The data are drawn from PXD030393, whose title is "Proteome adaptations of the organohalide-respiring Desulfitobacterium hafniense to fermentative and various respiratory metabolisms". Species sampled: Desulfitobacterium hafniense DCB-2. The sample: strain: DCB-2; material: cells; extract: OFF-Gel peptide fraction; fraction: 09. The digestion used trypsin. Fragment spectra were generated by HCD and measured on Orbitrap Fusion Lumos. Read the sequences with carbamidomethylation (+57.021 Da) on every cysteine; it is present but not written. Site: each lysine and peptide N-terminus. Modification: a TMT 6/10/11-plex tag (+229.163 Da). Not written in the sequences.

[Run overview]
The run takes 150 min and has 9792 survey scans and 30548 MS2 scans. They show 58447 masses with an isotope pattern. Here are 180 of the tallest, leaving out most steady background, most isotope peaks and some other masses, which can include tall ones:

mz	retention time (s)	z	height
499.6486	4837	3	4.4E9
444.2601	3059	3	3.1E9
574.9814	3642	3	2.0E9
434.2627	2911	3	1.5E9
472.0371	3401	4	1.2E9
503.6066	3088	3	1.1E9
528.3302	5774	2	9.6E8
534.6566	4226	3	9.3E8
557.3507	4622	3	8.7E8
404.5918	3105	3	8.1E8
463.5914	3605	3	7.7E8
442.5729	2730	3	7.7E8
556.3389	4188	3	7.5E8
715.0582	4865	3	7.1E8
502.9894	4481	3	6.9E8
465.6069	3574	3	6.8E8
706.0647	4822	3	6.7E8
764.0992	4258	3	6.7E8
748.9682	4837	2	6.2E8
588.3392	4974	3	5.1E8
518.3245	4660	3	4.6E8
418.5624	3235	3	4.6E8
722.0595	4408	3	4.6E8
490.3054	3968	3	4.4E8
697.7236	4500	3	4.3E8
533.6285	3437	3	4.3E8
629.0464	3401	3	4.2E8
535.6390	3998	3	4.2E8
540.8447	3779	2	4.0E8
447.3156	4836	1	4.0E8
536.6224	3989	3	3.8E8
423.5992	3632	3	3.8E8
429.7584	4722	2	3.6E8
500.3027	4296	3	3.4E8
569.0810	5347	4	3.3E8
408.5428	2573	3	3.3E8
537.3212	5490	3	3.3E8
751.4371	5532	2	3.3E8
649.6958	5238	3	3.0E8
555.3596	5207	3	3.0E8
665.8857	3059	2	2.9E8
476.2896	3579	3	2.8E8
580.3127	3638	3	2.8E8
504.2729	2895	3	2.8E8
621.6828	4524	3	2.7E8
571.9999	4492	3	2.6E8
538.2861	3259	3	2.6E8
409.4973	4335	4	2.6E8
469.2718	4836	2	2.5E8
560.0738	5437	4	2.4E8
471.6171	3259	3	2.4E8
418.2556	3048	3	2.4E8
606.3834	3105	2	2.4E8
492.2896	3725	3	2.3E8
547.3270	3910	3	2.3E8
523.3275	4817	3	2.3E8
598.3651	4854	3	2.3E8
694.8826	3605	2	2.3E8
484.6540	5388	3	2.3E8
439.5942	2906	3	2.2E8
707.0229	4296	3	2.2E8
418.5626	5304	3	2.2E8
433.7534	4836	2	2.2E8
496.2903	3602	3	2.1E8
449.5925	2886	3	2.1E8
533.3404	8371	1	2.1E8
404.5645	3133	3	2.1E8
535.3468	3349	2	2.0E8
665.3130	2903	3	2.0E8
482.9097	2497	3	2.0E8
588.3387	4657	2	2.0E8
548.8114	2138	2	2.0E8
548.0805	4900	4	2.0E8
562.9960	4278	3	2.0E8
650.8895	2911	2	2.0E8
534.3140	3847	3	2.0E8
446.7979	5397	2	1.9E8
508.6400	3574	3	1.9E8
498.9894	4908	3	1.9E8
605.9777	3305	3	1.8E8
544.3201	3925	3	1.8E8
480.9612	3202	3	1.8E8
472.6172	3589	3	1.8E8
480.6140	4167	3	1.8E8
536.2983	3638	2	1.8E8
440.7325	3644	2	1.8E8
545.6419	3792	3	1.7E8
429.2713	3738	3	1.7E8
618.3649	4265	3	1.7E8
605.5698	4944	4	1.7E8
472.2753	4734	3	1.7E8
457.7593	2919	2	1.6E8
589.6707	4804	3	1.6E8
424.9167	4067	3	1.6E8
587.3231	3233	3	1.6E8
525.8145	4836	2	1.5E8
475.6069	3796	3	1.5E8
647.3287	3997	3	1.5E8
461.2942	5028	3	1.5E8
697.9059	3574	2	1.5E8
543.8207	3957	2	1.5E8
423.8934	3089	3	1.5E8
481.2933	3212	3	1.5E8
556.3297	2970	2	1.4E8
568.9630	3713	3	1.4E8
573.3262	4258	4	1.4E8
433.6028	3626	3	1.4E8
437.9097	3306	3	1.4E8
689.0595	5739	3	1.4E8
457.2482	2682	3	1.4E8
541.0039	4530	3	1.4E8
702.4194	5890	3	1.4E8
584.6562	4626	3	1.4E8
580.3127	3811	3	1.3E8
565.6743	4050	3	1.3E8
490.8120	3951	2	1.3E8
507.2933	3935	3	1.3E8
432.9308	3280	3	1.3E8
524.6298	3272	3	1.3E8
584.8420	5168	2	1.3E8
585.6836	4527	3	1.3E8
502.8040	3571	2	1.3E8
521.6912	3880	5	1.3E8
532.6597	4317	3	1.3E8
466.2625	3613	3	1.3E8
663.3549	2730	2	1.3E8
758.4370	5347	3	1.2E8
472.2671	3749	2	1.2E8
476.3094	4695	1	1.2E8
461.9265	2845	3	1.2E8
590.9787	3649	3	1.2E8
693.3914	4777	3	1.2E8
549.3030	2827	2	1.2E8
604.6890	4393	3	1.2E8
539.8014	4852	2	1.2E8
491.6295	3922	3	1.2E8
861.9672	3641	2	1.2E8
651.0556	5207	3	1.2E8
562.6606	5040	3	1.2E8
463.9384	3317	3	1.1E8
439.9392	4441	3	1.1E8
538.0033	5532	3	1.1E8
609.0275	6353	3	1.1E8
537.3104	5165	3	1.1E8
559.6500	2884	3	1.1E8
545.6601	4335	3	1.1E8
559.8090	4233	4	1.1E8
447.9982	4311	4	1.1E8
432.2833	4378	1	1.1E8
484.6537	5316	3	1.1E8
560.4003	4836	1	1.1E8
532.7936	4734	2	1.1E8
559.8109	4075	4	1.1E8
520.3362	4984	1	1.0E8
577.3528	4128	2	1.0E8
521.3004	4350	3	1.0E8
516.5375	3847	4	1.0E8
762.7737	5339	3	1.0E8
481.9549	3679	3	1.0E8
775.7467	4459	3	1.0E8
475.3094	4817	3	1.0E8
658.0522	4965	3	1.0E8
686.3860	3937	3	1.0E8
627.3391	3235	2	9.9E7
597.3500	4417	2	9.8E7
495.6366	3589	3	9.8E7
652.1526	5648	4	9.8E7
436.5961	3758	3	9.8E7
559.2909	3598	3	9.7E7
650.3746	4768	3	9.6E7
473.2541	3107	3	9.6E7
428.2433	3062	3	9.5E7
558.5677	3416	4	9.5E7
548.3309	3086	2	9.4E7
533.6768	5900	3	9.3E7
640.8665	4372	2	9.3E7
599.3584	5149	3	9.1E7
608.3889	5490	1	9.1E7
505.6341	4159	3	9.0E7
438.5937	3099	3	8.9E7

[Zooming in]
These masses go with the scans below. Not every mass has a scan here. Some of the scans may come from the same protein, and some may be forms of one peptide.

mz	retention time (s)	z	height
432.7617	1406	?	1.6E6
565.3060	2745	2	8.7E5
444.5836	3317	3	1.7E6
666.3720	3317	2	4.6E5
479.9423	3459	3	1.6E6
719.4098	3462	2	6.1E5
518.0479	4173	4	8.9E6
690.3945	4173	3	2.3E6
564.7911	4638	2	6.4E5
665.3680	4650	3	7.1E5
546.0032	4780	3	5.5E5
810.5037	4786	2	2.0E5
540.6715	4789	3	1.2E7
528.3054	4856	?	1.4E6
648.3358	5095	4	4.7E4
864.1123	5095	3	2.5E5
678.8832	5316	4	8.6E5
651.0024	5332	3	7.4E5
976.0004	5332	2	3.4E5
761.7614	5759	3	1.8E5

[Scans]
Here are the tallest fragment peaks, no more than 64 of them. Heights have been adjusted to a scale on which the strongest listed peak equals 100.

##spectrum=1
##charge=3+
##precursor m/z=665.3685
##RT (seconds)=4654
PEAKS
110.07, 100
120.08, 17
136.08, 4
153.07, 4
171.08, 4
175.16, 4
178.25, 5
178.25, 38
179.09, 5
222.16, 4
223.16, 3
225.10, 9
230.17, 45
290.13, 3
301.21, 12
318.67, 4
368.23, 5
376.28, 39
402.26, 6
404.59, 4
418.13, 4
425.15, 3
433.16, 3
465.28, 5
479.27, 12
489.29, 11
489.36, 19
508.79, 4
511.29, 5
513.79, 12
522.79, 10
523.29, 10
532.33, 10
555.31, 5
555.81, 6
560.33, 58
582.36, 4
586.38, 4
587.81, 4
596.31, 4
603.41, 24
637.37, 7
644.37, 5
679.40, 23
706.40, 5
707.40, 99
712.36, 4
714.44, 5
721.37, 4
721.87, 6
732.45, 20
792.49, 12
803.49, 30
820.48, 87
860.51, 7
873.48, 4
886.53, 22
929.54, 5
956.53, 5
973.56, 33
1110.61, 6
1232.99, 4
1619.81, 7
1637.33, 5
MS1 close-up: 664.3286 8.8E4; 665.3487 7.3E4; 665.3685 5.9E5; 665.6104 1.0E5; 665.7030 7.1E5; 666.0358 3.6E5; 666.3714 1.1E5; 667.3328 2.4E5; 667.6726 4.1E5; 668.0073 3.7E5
Suggested sequence: ATSAFLHSM[Oxidation]AENLK
How sure: 99%
Fragment ions:
110.07: H immonium
707.40: b5
820.48: b6
560.33: b4
230.17: tag ion
376.28: y1
973.56: y7-64
803.49: y5
603.41: y3
679.40: a5
886.53: y6-64
732.45: y4
489.36: y2
120.08: F immonium
479.27: b7(2+)
513.79: b8-18(2+)
301.21: b1
792.49: a6
489.29: b3
523.29: b8(2+) M+1
522.79: b8(2+)
532.33: a4
225.10: internal HS
555.81: y8-64(2+)
1110.61: y8-64
402.26: b2
714.44: y4-18
587.81: y8(2+)
596.31: b9(2+)
586.38: y3-17

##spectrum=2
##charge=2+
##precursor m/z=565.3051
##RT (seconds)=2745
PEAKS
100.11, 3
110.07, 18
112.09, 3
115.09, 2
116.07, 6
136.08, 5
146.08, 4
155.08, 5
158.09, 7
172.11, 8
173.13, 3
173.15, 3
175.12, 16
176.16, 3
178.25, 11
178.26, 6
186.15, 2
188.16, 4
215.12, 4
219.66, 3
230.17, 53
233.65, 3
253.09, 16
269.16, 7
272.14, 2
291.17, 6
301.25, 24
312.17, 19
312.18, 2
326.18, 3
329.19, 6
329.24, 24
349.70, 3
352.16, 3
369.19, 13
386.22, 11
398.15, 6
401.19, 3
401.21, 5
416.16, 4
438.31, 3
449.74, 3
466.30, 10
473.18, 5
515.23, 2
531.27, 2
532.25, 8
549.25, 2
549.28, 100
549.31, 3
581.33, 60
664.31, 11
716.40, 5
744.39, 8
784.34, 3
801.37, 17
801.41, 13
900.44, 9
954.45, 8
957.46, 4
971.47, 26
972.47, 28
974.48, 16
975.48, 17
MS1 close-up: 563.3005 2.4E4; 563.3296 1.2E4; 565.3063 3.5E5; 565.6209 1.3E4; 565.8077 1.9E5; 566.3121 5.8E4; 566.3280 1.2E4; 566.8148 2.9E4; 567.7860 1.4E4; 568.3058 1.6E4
Suggested sequence: VHDYGPGR
How sure: 99%
Fragment ions:
549.28: y5
581.33: b3
230.17: tag ion
329.24: b1
301.25: a1
312.17: y3-17
110.07: H immonium
801.37: y7
175.12: y1
253.09: internal HD
801.41: b5
369.19: y4-17
386.22: y4
664.31: y6
466.30: b2
532.25: y5-17
744.39: b4
158.09: y1-17
329.19: y3
136.08: Y immonium
716.40: a4
401.21: b5(2+)
473.18: internal HDYG
155.08: internal GP
416.16: internal HDY
215.12: y2-17
784.34: y7-17
438.31: a2
401.19: y7(2+)
449.74: b6(2+)
112.09: R-17 immonium

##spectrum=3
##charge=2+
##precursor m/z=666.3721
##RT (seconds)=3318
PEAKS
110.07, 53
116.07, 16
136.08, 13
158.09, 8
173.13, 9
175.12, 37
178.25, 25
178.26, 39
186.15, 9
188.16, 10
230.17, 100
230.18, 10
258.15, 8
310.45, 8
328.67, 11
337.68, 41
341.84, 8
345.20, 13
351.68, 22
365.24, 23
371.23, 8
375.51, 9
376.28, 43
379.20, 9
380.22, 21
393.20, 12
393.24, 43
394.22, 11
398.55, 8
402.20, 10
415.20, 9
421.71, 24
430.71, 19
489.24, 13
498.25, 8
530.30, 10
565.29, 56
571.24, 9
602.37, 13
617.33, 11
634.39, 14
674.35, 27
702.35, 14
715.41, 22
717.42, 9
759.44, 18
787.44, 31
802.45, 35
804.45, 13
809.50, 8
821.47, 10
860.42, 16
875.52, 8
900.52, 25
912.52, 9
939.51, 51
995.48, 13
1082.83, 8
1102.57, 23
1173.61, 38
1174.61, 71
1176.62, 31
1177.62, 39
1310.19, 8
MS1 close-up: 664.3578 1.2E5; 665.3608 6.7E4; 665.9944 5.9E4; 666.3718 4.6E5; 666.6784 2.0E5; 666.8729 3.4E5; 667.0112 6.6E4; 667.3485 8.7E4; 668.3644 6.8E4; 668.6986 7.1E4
Suggested sequence: YHSGIIQER
How sure: 99%
Fragment ions:
230.17: tag ion
110.07: H immonium
939.51: y8
393.24: b1
337.68: b4(2+)
175.12: y1
802.45: y7
787.44: b5
674.35: b4
900.52: b6
365.24: a1
715.41: y6
759.44: a5
136.08: Y immonium
394.22: b5(2+)
617.33: b3
328.67: b4-18(2+)
530.30: b2
415.20: y3-17
158.09: y1-17
258.15: internal SGI
371.23: internal SGII

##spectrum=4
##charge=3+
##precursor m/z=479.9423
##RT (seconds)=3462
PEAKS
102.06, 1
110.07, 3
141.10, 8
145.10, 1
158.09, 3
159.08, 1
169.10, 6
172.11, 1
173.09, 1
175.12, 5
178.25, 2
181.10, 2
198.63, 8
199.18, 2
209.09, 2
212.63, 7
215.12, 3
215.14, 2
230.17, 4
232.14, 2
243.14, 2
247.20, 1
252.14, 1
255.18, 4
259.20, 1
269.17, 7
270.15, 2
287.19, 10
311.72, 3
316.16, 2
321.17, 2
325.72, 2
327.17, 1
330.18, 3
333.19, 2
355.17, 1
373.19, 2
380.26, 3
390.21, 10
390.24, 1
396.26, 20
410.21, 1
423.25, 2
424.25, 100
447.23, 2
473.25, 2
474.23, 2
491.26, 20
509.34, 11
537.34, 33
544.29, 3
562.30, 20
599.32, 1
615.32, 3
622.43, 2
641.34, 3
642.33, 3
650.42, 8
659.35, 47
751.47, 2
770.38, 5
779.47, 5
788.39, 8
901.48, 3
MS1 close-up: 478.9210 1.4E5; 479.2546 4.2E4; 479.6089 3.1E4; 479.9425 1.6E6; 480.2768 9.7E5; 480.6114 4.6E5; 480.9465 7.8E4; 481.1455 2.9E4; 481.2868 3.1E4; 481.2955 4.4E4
Suggested sequence: GHILEPATGTGR
How sure: 99%
Fragment ions:
424.25: b2
659.35: y7
537.34: b3
491.26: y5
562.30: y6
396.26: a2
509.34: a3
390.21: y4
287.19: b1
650.42: b4
788.39: y8
141.10: internal PA-28
212.63: b2(2+)
269.17: b3(2+)
169.10: internal PA
770.38: y8-18
175.12: y1
779.47: b5
230.17: tag ion
158.09: y1-17
330.18: y7(2+)
901.48: y9
642.33: y7-17
544.29: y6-18
215.12: y2-17
110.07: H immonium
641.34: y7-18
373.19: y4-17
325.72: b4(2+)
316.16: y3-17
270.15: internal PAT
474.23: y5-17
321.17: y7-18(2+)
751.47: a5
243.14: internal LE
215.14: internal LE-28
622.43: a4
232.14: y2
333.19: y3
473.25: y5-18
159.08: internal TG
390.24: b5(2+)
173.09: internal AT
252.14: internal PAT-18
259.20: a1
327.17: internal PATG
102.06: E immonium
145.10: internal AT-28

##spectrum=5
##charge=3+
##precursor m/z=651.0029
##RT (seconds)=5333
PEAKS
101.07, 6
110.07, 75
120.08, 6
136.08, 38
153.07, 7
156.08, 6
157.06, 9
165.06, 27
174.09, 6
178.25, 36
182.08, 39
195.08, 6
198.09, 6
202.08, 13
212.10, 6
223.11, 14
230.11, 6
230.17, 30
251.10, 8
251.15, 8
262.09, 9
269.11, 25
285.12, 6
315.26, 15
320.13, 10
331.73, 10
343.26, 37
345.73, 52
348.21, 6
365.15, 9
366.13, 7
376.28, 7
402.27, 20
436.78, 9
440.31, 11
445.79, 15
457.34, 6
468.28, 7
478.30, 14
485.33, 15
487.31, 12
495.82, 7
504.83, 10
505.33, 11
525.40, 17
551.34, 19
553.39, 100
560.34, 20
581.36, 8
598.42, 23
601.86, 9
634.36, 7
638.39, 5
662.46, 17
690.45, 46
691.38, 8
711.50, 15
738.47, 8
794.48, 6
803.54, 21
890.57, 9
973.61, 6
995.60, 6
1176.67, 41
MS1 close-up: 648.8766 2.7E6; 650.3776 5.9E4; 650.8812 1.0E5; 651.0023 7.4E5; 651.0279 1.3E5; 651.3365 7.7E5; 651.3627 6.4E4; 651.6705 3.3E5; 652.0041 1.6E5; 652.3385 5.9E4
Suggested sequence: LPLHLSTQM[Oxidation]NSTNSY
How sure: 99%
Fragment ions:
553.39: b3
110.07: H immonium
345.73: b4(2+)
690.45: b4
182.08: y1
136.08: Y immonium
343.26: b1
230.17: tag ion
269.11: y2
803.54: b5
560.34: b8(2+)
402.27: b5(2+)
551.34: b8-18(2+)
525.40: a3
662.46: a4
315.26: a1
445.79: b6(2+)
202.08: internal NS
487.31: b7-18(2+)
440.31: b2
890.57: b6
365.15: y3-18
262.09: internal M[Oxidation]N
436.78: b6-18(2+)
251.10: y2-18
251.15: internal LH
366.13: y3-17
174.09: internal NS-28
212.10: internal TQ-18
101.07: Q immonium
348.21: internal PLH
230.11: internal TQ
973.61: b7-18

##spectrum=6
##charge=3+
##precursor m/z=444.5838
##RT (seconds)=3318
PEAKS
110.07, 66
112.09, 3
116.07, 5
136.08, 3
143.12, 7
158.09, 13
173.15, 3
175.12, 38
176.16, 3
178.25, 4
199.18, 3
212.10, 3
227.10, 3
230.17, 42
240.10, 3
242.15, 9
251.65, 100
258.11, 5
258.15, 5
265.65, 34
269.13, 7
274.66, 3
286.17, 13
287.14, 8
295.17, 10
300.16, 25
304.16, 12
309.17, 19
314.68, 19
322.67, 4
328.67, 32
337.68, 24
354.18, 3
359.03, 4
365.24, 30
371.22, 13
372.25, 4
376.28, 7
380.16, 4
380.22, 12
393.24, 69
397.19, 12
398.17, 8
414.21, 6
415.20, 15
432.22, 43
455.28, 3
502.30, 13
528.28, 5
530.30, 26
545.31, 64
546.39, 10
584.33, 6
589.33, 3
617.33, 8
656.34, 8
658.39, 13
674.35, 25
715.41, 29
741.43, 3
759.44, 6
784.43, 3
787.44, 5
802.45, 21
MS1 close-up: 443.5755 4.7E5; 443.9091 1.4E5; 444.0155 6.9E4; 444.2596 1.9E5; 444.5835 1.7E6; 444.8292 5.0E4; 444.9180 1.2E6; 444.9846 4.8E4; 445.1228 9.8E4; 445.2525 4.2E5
The same neutral mass as scan 3, at another charge and at about the same time. The peaks in common include scan 3's b2, b3, b4, b4(2+), b5, y1, y6 and y7.
Suggested sequence: YHSGIIQER
How sure: 99%
Fragment ions:
393.24: b1
110.07: H immonium
545.31: y4
432.22: y3
230.17: tag ion
175.12: y1
265.65: b2(2+)
328.67: b4-18(2+)
365.24: a1
715.41: y6
530.30: b2
674.35: b4
300.16: b3-18(2+)
337.68: b4(2+)
802.45: y7
309.17: b3(2+)
415.20: y3-17
158.09: y1-17
502.30: a2
658.39: y5
304.16: y2
242.15: internal IQ
617.33: b3
656.34: b4-18
287.14: y2-17
414.21: y3-18
759.44: a5
258.15: internal SGI
787.44: b5
258.11: internal QE
528.28: y4-17
784.43: y7-18
240.10: internal QE-18
112.09: R-17 immonium
136.08: Y immonium
589.33: a3

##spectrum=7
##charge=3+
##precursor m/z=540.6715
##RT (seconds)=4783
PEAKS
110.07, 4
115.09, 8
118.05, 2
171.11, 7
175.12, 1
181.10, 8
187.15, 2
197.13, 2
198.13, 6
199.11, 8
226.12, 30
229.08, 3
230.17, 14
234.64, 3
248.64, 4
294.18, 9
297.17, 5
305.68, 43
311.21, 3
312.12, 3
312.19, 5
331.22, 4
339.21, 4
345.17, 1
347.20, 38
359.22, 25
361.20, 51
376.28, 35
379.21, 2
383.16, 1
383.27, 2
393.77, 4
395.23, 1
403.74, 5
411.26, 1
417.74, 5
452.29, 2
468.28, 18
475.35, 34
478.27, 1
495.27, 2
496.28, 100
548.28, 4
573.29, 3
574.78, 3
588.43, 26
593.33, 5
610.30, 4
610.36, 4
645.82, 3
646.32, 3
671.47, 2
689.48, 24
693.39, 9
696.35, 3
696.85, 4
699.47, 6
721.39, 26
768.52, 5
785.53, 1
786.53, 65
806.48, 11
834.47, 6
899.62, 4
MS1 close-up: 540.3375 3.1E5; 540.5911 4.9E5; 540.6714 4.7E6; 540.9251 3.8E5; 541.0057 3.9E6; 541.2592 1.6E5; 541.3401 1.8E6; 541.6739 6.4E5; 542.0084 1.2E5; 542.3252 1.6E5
Suggested sequence: EHPQIPTLVK
How sure: 99%
Fragment ions:
496.28: b2
786.53: y5
361.20: b4(2+)
376.28: y1
475.35: y2
226.12: internal PQ
588.43: y3
721.39: b4
359.22: b1
689.48: y4
468.28: a2
230.17: tag ion
806.48: a5
693.39: a4
294.18: internal IPT-18
181.10: internal PT-18
199.11: internal PT
171.11: internal PT-28
834.47: b5
198.13: internal PQ-28
312.19: internal IPT
593.33: b3
297.17: b3(2+)
417.74: b5(2+)
768.52: y5-18
110.07: H immonium
331.22: a1
248.64: b2(2+)
393.77: y5(2+)
339.21: internal PQI
899.62: y6
671.47: y4-18
411.26: internal PTLV
478.27: b2-18

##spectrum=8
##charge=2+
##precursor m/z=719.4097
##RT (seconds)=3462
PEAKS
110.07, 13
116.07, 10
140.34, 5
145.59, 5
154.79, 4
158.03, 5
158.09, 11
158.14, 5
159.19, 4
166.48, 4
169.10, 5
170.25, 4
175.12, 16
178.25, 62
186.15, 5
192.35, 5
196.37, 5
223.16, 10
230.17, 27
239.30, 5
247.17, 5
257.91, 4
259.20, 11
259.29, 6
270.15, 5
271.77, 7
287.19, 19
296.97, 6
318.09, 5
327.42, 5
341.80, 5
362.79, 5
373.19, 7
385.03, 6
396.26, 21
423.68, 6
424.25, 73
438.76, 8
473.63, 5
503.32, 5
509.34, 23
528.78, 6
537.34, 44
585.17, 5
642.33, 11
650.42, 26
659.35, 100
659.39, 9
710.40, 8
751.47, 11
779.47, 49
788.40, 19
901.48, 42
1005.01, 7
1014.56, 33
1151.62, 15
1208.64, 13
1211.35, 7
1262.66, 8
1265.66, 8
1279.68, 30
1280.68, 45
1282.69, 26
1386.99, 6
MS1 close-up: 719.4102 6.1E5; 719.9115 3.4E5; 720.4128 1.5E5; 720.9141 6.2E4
The same neutral mass as scan 4, in a different charge state and at about the same time. The peaks in common include scan 4's b2, b3, b4, b5, y1, y7, y8 and y9.
Suggested sequence: GHILEPATGTGR
How sure: 99%
Fragment ions:
659.35: y7
424.25: b2
779.47: b5
537.34: b3
901.48: y9
1014.56: y10
230.17: tag ion
650.42: b4
509.34: a3
396.26: a2
287.19: b1
788.40: y8
175.12: y1
1151.62: y11
110.07: H immonium
259.20: a1
751.47: a5
642.33: y7-17
158.09: y1-17
438.76: b6(2+)
710.40: precursor-18(2+)
373.19: y4-17
270.15: internal PAT
169.10: internal PA

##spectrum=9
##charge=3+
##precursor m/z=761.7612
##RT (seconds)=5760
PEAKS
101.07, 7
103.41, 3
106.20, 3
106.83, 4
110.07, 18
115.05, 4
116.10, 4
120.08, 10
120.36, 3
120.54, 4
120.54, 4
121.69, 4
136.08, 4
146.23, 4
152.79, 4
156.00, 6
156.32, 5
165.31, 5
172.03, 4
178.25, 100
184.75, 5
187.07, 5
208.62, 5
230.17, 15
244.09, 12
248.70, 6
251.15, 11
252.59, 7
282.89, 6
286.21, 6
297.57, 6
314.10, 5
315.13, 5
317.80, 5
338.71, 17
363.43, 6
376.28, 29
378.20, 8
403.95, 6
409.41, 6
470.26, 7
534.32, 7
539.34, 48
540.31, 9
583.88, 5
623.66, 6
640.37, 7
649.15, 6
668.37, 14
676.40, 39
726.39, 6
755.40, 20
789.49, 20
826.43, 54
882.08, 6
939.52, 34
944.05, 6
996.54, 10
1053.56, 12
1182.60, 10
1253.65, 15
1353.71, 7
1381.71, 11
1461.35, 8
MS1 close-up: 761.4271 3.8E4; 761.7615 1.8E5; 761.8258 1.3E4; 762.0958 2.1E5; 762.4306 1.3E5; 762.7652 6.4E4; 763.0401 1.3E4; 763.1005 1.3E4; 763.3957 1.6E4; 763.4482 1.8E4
Suggested sequence: FYQSAIGGEAQILHYK
How sure: 99%
Fragment ions:
826.43: b5
539.34: y2
676.40: y3
939.52: b6
376.28: y1
755.40: b4
789.49: y4
110.07: H immonium
338.71: y3(2+)
230.17: tag ion
1253.65: b10
668.37: b3
1053.56: b8
244.09: internal GGE
251.15: internal LH
1381.71: b11
120.08: F immonium
1182.60: b9
996.54: b7
540.31: b2
1353.71: a11
101.07: Q immonium
640.37: a3
187.07: internal GE
315.13: internal GGEA
136.08: Y immonium
115.05: internal GG

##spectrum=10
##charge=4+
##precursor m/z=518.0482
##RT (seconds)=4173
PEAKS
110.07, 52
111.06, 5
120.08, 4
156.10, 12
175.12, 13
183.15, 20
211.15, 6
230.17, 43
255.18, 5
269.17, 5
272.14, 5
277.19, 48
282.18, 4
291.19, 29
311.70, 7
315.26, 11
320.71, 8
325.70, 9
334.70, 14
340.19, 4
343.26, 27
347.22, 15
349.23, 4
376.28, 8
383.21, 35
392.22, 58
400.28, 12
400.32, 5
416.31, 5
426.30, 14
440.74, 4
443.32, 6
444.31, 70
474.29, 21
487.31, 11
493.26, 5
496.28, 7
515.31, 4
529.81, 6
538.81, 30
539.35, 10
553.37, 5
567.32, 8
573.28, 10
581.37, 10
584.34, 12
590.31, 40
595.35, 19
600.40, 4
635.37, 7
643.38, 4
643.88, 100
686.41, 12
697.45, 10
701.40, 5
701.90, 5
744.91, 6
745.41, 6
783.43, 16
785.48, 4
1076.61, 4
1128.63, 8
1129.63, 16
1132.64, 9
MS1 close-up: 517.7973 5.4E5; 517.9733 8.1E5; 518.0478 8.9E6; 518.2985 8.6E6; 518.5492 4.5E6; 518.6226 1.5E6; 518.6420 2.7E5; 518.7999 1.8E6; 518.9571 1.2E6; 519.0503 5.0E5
Suggested sequence: ITHSDPIEKPGFNR
How sure: 99%
Fragment ions:
643.88: y9(2+)
444.31: b2
392.22: b5(2+)
110.07: H immonium
230.17: tag ion
590.31: y5
383.21: b5-18(2+)
538.81: y7(2+)
291.19: b3(2+)
343.26: b1
474.29: y6(2+)
183.15: internal PI-28
595.35: y8(2+)
783.43: b5
426.30: b2-18
334.70: b4(2+)
175.12: y1
487.31: internal EK
315.26: a1
581.37: b3
573.28: y5-17
697.45: internal PIEK
325.70: b4-18(2+)
635.37: y9-17(2+)
745.41: y11(2+) M+1
744.91: y11(2+)
211.15: internal PI
529.81: y7-18(2+)
416.31: a2
493.26: y4
553.37: a3
272.14: y2-17
701.90: y10(2+) M+1
701.40: y10(2+)
120.08: F immonium
1076.61: y7
600.40: internal IEK
340.19: internal PIE
282.18: b3-18(2+)
440.74: b6(2+)

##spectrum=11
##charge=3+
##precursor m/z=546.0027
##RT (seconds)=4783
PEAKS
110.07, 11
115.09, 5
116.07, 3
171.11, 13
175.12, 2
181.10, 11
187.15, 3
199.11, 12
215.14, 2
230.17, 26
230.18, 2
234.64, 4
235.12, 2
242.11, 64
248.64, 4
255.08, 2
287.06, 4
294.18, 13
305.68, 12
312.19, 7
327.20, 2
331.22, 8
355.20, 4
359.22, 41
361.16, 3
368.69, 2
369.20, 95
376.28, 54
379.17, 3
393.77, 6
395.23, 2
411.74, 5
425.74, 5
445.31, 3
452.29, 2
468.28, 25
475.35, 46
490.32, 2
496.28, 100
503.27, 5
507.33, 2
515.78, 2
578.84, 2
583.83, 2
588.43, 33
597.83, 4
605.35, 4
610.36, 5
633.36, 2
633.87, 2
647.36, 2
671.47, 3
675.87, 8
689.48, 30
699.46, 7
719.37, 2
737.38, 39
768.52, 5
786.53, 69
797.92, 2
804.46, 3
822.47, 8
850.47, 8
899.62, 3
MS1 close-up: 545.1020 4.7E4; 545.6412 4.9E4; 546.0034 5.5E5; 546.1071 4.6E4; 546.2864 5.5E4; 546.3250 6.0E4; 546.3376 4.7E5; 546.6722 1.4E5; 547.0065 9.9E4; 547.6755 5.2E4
Relative to scan 7, the neutral mass is about 15.99 Da heavier. Recurring here: scan 7's b2(2+), y1, y2, y3, y4, y5, y5(2+) and y6. Shifted by that mass, divided by the ion's charge: that scan's b4 to 737.38, b4(2+) to 369.20, b5 to 850.47, b5(2+) to 425.74.
Suggested sequence: EHP[Oxidation]QIPTLVK
How sure: 75%
Also possible: anything else (25%)
Fragment ions:
496.28: b2
369.20: b4(2+)
786.53: y5
242.11: internal P[Oxidation]Q
376.28: y1
475.35: y2
359.22: b1
737.38: b4
588.43: y3
689.48: y4
230.17: tag ion
468.28: a2
294.18: internal IPT-18
171.11: internal PT-28
199.11: internal PT
110.07: H immonium
181.10: internal PT-18
850.47: b5
822.47: a5
331.22: a1
312.19: internal IPT
393.77: y5(2+)
425.74: b5(2+)
768.52: y5-18
355.20: internal P[Oxidation]QI
248.64: b2(2+)
379.17: internal HP[Oxidation]Q
671.47: y4-18
899.62: y6
187.15: internal TL-28
719.37: b4-18
215.14: internal TL
515.78: b7-18(2+)

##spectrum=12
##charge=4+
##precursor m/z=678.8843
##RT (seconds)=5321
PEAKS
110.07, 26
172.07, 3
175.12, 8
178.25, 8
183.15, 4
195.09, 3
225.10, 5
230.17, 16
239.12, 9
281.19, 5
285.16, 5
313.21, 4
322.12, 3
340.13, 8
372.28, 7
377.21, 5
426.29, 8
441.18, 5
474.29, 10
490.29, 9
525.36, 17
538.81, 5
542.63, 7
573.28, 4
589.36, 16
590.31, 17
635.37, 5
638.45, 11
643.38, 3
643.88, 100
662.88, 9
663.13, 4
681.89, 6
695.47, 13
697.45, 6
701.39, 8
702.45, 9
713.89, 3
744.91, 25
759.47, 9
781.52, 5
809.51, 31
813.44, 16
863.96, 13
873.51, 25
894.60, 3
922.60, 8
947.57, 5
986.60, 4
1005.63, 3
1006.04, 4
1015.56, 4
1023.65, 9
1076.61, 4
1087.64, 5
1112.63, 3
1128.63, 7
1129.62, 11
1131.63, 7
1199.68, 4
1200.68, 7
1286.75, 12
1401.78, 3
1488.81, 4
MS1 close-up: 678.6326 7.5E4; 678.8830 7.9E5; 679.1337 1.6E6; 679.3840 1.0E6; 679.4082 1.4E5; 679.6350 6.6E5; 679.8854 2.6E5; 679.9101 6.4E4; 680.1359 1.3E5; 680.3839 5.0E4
Compared with scan 10, the neutral mass is about 643.34 Da heavier. The peaks in common include that scan's y1, y5, y6(2+), y7, y7(2+), y9(2+), y10(2+) and y11(2+). Shifted by that mass, divided by the ion's charge: that scan's b1 to 986.60 (b7 here), b2 to 1087.64 (b8 here), b5(2+) to 713.89 (b11(2+) here).
Suggested sequence: M[Oxidation]IVLGNITHSDPIEKPGFNR
How sure: 99%
Fragment ions:
643.88: y9(2+)
809.51: b6-64
110.07: H immonium
744.91: y11(2+)
873.51: b6
525.36: b3-64
590.31: y5
589.36: b3
230.17: tag ion
813.44: y12(2+)
863.96: y13(2+)
695.47: b5-64
1286.75: y9
638.45: b4-64
474.29: y6(2+)
239.12: internal TH
662.88: precursor-64(4+)
490.29: b2
702.45: b4
759.47: b5
1023.65: b8-64
922.60: b7-64
426.29: b2-64
340.13: internal HSD
175.12: y1
701.39: y10(2+)
542.63: y12(3+)
697.45: internal PIEK
377.21: b1
1087.64: b8
225.10: internal HS
635.37: y9-17(2+)
947.57: y6
285.16: internal LGN
441.18: internal THSD
538.81: y7(2+)
1076.61: y7
1006.04: y16(2+)
986.60: b7
663.13: precursor-64(4+) M+1
573.28: y5-17
1488.81: y11
713.89: b11(2+)
172.07: internal GN
1401.78: y10
322.12: internal HSD-18

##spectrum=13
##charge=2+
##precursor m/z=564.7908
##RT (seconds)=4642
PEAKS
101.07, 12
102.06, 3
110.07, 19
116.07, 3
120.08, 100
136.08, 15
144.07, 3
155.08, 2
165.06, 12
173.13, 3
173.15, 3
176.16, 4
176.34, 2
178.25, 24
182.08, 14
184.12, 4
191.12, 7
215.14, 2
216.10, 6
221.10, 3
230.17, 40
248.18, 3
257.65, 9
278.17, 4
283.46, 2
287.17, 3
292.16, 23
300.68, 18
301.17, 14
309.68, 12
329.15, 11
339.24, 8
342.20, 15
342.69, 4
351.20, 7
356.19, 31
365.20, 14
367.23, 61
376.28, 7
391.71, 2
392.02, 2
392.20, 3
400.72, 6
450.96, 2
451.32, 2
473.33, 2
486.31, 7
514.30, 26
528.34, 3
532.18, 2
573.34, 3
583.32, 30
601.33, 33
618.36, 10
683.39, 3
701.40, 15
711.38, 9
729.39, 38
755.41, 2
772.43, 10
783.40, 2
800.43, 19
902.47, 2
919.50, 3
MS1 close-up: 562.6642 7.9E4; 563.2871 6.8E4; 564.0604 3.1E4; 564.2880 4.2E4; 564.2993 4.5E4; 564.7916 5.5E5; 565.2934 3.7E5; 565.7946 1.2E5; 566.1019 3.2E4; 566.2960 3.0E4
Suggested sequence: HFSQAFY
How sure: 99%
Fragment ions:
120.08: F immonium
367.23: b1
230.17: tag ion
729.39: b4
601.33: b3
356.19: b4-18(2+)
583.32: b3-18
514.30: b2
110.07: H immonium
800.43: b5
701.40: a4
136.08: Y immonium
365.20: b4(2+)
182.08: y1
101.07: Q immonium
329.15: y2
772.43: a5
711.38: b4-18
339.24: a1
486.31: a2
216.10: internal SQ
400.72: b5(2+)
573.34: a3
392.20: b5-17(2+)
391.71: b5-18(2+)
783.40: b5-17

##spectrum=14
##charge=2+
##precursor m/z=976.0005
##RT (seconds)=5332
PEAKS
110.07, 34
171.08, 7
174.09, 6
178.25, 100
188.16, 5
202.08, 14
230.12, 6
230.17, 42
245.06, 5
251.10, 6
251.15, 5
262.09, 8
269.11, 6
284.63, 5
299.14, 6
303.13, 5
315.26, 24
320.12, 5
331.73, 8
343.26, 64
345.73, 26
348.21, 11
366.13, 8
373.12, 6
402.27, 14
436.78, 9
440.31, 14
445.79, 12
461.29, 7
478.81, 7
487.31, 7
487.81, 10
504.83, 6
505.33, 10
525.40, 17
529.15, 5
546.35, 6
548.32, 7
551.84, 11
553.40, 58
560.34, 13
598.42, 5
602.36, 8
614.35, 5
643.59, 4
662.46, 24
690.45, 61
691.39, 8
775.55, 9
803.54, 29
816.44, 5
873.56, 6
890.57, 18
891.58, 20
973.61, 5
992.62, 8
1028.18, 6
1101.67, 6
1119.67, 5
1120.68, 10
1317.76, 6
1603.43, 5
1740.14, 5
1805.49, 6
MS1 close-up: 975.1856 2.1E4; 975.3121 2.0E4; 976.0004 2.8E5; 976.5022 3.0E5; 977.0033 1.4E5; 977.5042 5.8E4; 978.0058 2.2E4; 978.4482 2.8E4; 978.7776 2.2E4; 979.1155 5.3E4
The same neutral mass as scan 5, at another charge and at about the same time. The peaks in common include that scan's b1, b2, b3, b4, b5, b6, b8(2+) and y2.
Suggested sequence: LPLHLSTQM[Oxidation]NSTNSY
How sure: 99%
Fragment ions:
343.26: b1
690.45: b4
553.40: b3
230.17: tag ion
110.07: H immonium
803.54: b5
662.46: a4
315.26: a1
891.58: b6 M+1
890.57: b6
525.40: a3
440.31: b2
202.08: internal NS
560.34: b8(2+)
348.21: internal PLH
775.55: a5
262.09: internal M[Oxidation]N
366.13: y3-17
487.31: b7-18(2+)
548.32: internal PLHLS
461.29: internal PLHL
230.12: internal TQ
1101.67: b8-18
174.09: internal NS-28
269.11: y2
251.10: y2-18
1119.67: b8
973.61: b7-18
303.13: internal NST
251.15: internal LH

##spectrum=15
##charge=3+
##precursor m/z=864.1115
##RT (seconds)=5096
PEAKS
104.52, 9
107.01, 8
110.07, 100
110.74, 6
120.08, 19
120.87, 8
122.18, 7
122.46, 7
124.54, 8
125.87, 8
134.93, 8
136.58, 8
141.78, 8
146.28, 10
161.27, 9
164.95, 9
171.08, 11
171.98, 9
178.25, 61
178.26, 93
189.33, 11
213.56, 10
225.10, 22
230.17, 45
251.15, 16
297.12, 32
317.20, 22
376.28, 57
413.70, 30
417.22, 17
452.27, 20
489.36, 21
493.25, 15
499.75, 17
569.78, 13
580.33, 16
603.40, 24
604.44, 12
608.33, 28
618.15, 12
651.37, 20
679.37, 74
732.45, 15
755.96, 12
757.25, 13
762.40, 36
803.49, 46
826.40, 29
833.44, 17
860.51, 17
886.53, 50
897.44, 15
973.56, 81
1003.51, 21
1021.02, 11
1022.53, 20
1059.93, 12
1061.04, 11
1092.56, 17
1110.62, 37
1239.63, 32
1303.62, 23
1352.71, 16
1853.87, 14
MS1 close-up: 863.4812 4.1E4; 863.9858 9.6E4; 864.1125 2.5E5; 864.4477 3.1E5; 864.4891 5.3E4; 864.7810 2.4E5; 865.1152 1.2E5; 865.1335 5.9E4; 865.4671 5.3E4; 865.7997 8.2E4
Compared with scan 1, the neutral mass is about 596.23 Da heavier. The peaks in common include scan 1's y1, y2, y3, y4 and y5. Shifted by that mass: scan 1's b1 to 897.44 (b6 here), b5 to 1303.62 (b10 here).
Suggested sequence: SYQAM[Oxidation]ATSAFLHSM[Oxidation]AENLK
How sure: 99%
Fragment ions:
110.07: H immonium
973.56: y7-64
679.37: b4
376.28: y1
886.53: y6-64
803.49: y5
230.17: tag ion
1110.62: y8-64
762.40: b5-64
1239.63: b10-64
826.40: b5
608.33: b3
603.40: y3
1303.62: b10
317.20: b1
489.36: y2
651.37: a4
452.27: a2
120.08: F immonium
1092.56: b9-64
833.44: b6-64
1352.71: b11-64
580.33: a3
732.45: y4
897.44: b6

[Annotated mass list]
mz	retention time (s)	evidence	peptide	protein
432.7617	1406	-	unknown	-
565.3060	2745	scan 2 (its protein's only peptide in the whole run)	VHDYGPGR	Cation diffusion facilitator family transporter (B8FTH6) (rests on one peptide)
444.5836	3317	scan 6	YHSGIIQER	Sigma54 specific transcriptional regulator, Fis family (B8G299)
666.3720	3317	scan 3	YHSGIIQER	Sigma54 specific transcriptional regulator, Fis family (B8G299)
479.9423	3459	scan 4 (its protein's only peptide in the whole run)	GHILEPATGTGR	Methyltransferase type 11 (B8FWG3) (rests on one peptide)
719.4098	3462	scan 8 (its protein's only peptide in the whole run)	GHILEPATGTGR	Methyltransferase type 11 (B8FWG3) (rests on one peptide)
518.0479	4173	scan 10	ITHSDPIEKPGFNR	Uracil-xanthine permease (B8FS84)
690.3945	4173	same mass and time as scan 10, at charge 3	ITHSDPIEKPGFNR	Uracil-xanthine permease (B8FS84)
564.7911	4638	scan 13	HFSQAFY	Sigma54 specific transcriptional regulator, Fis family (B8G299)
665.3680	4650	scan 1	ATSAFLHSM[Oxidation]AENLK	Sigma54 specific transcriptional regulator, Fis family (B8G299)
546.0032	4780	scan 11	EHP[Oxidation]QIPTLVK (uncertain)	Peptidase U32 (B8FQB5), if the peptide is right
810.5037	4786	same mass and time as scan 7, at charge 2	EHPQIPTLVK	Peptidase U32 (B8FQB5)
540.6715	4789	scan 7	EHPQIPTLVK	Peptidase U32 (B8FQB5)
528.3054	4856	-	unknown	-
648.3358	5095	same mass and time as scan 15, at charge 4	SYQAM[Oxidation]ATSAFLHSM[Oxidation]AENLK	Sigma54 specific transcriptional regulator, Fis family (B8G299)
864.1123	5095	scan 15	SYQAM[Oxidation]ATSAFLHSM[Oxidation]AENLK	Sigma54 specific transcriptional regulator, Fis family (B8G299)
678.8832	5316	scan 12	M[Oxidation]IVLGNITHSDPIEKPGFNR	Uracil-xanthine permease (B8FS84)
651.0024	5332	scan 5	LPLHLSTQM[Oxidation]NSTNSY	Peptidase U32 (B8FQB5)
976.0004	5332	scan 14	LPLHLSTQM[Oxidation]NSTNSY	Peptidase U32 (B8FQB5)
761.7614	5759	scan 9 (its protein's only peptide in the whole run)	FYQSAIGGEAQILHYK	3-demethylubiquinone-9 3-methyltransferase (B8FQS6) (rests on one peptide)

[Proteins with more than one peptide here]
- Scans 1, 3, 6, 13 and 15: 4 peptides of Sigma54 specific transcriptional regulator, Fis family (Dhaf_1361, B8G299). These scans cover residues 240-273 of its 744 residues.
- Scans 5, 7 and 14: 2 peptides of Peptidase U32 (Dhaf_3558, B8FQB5). These scans cover residues 117-131 and 343-352 of its 430 residues. Scan 11 may belong here too.
- Scans 10 and 12: 2 peptides of Uracil-xanthine permease (Dhaf_3856, B8FS84). These scans cover residues 247-266 of its 414 residues.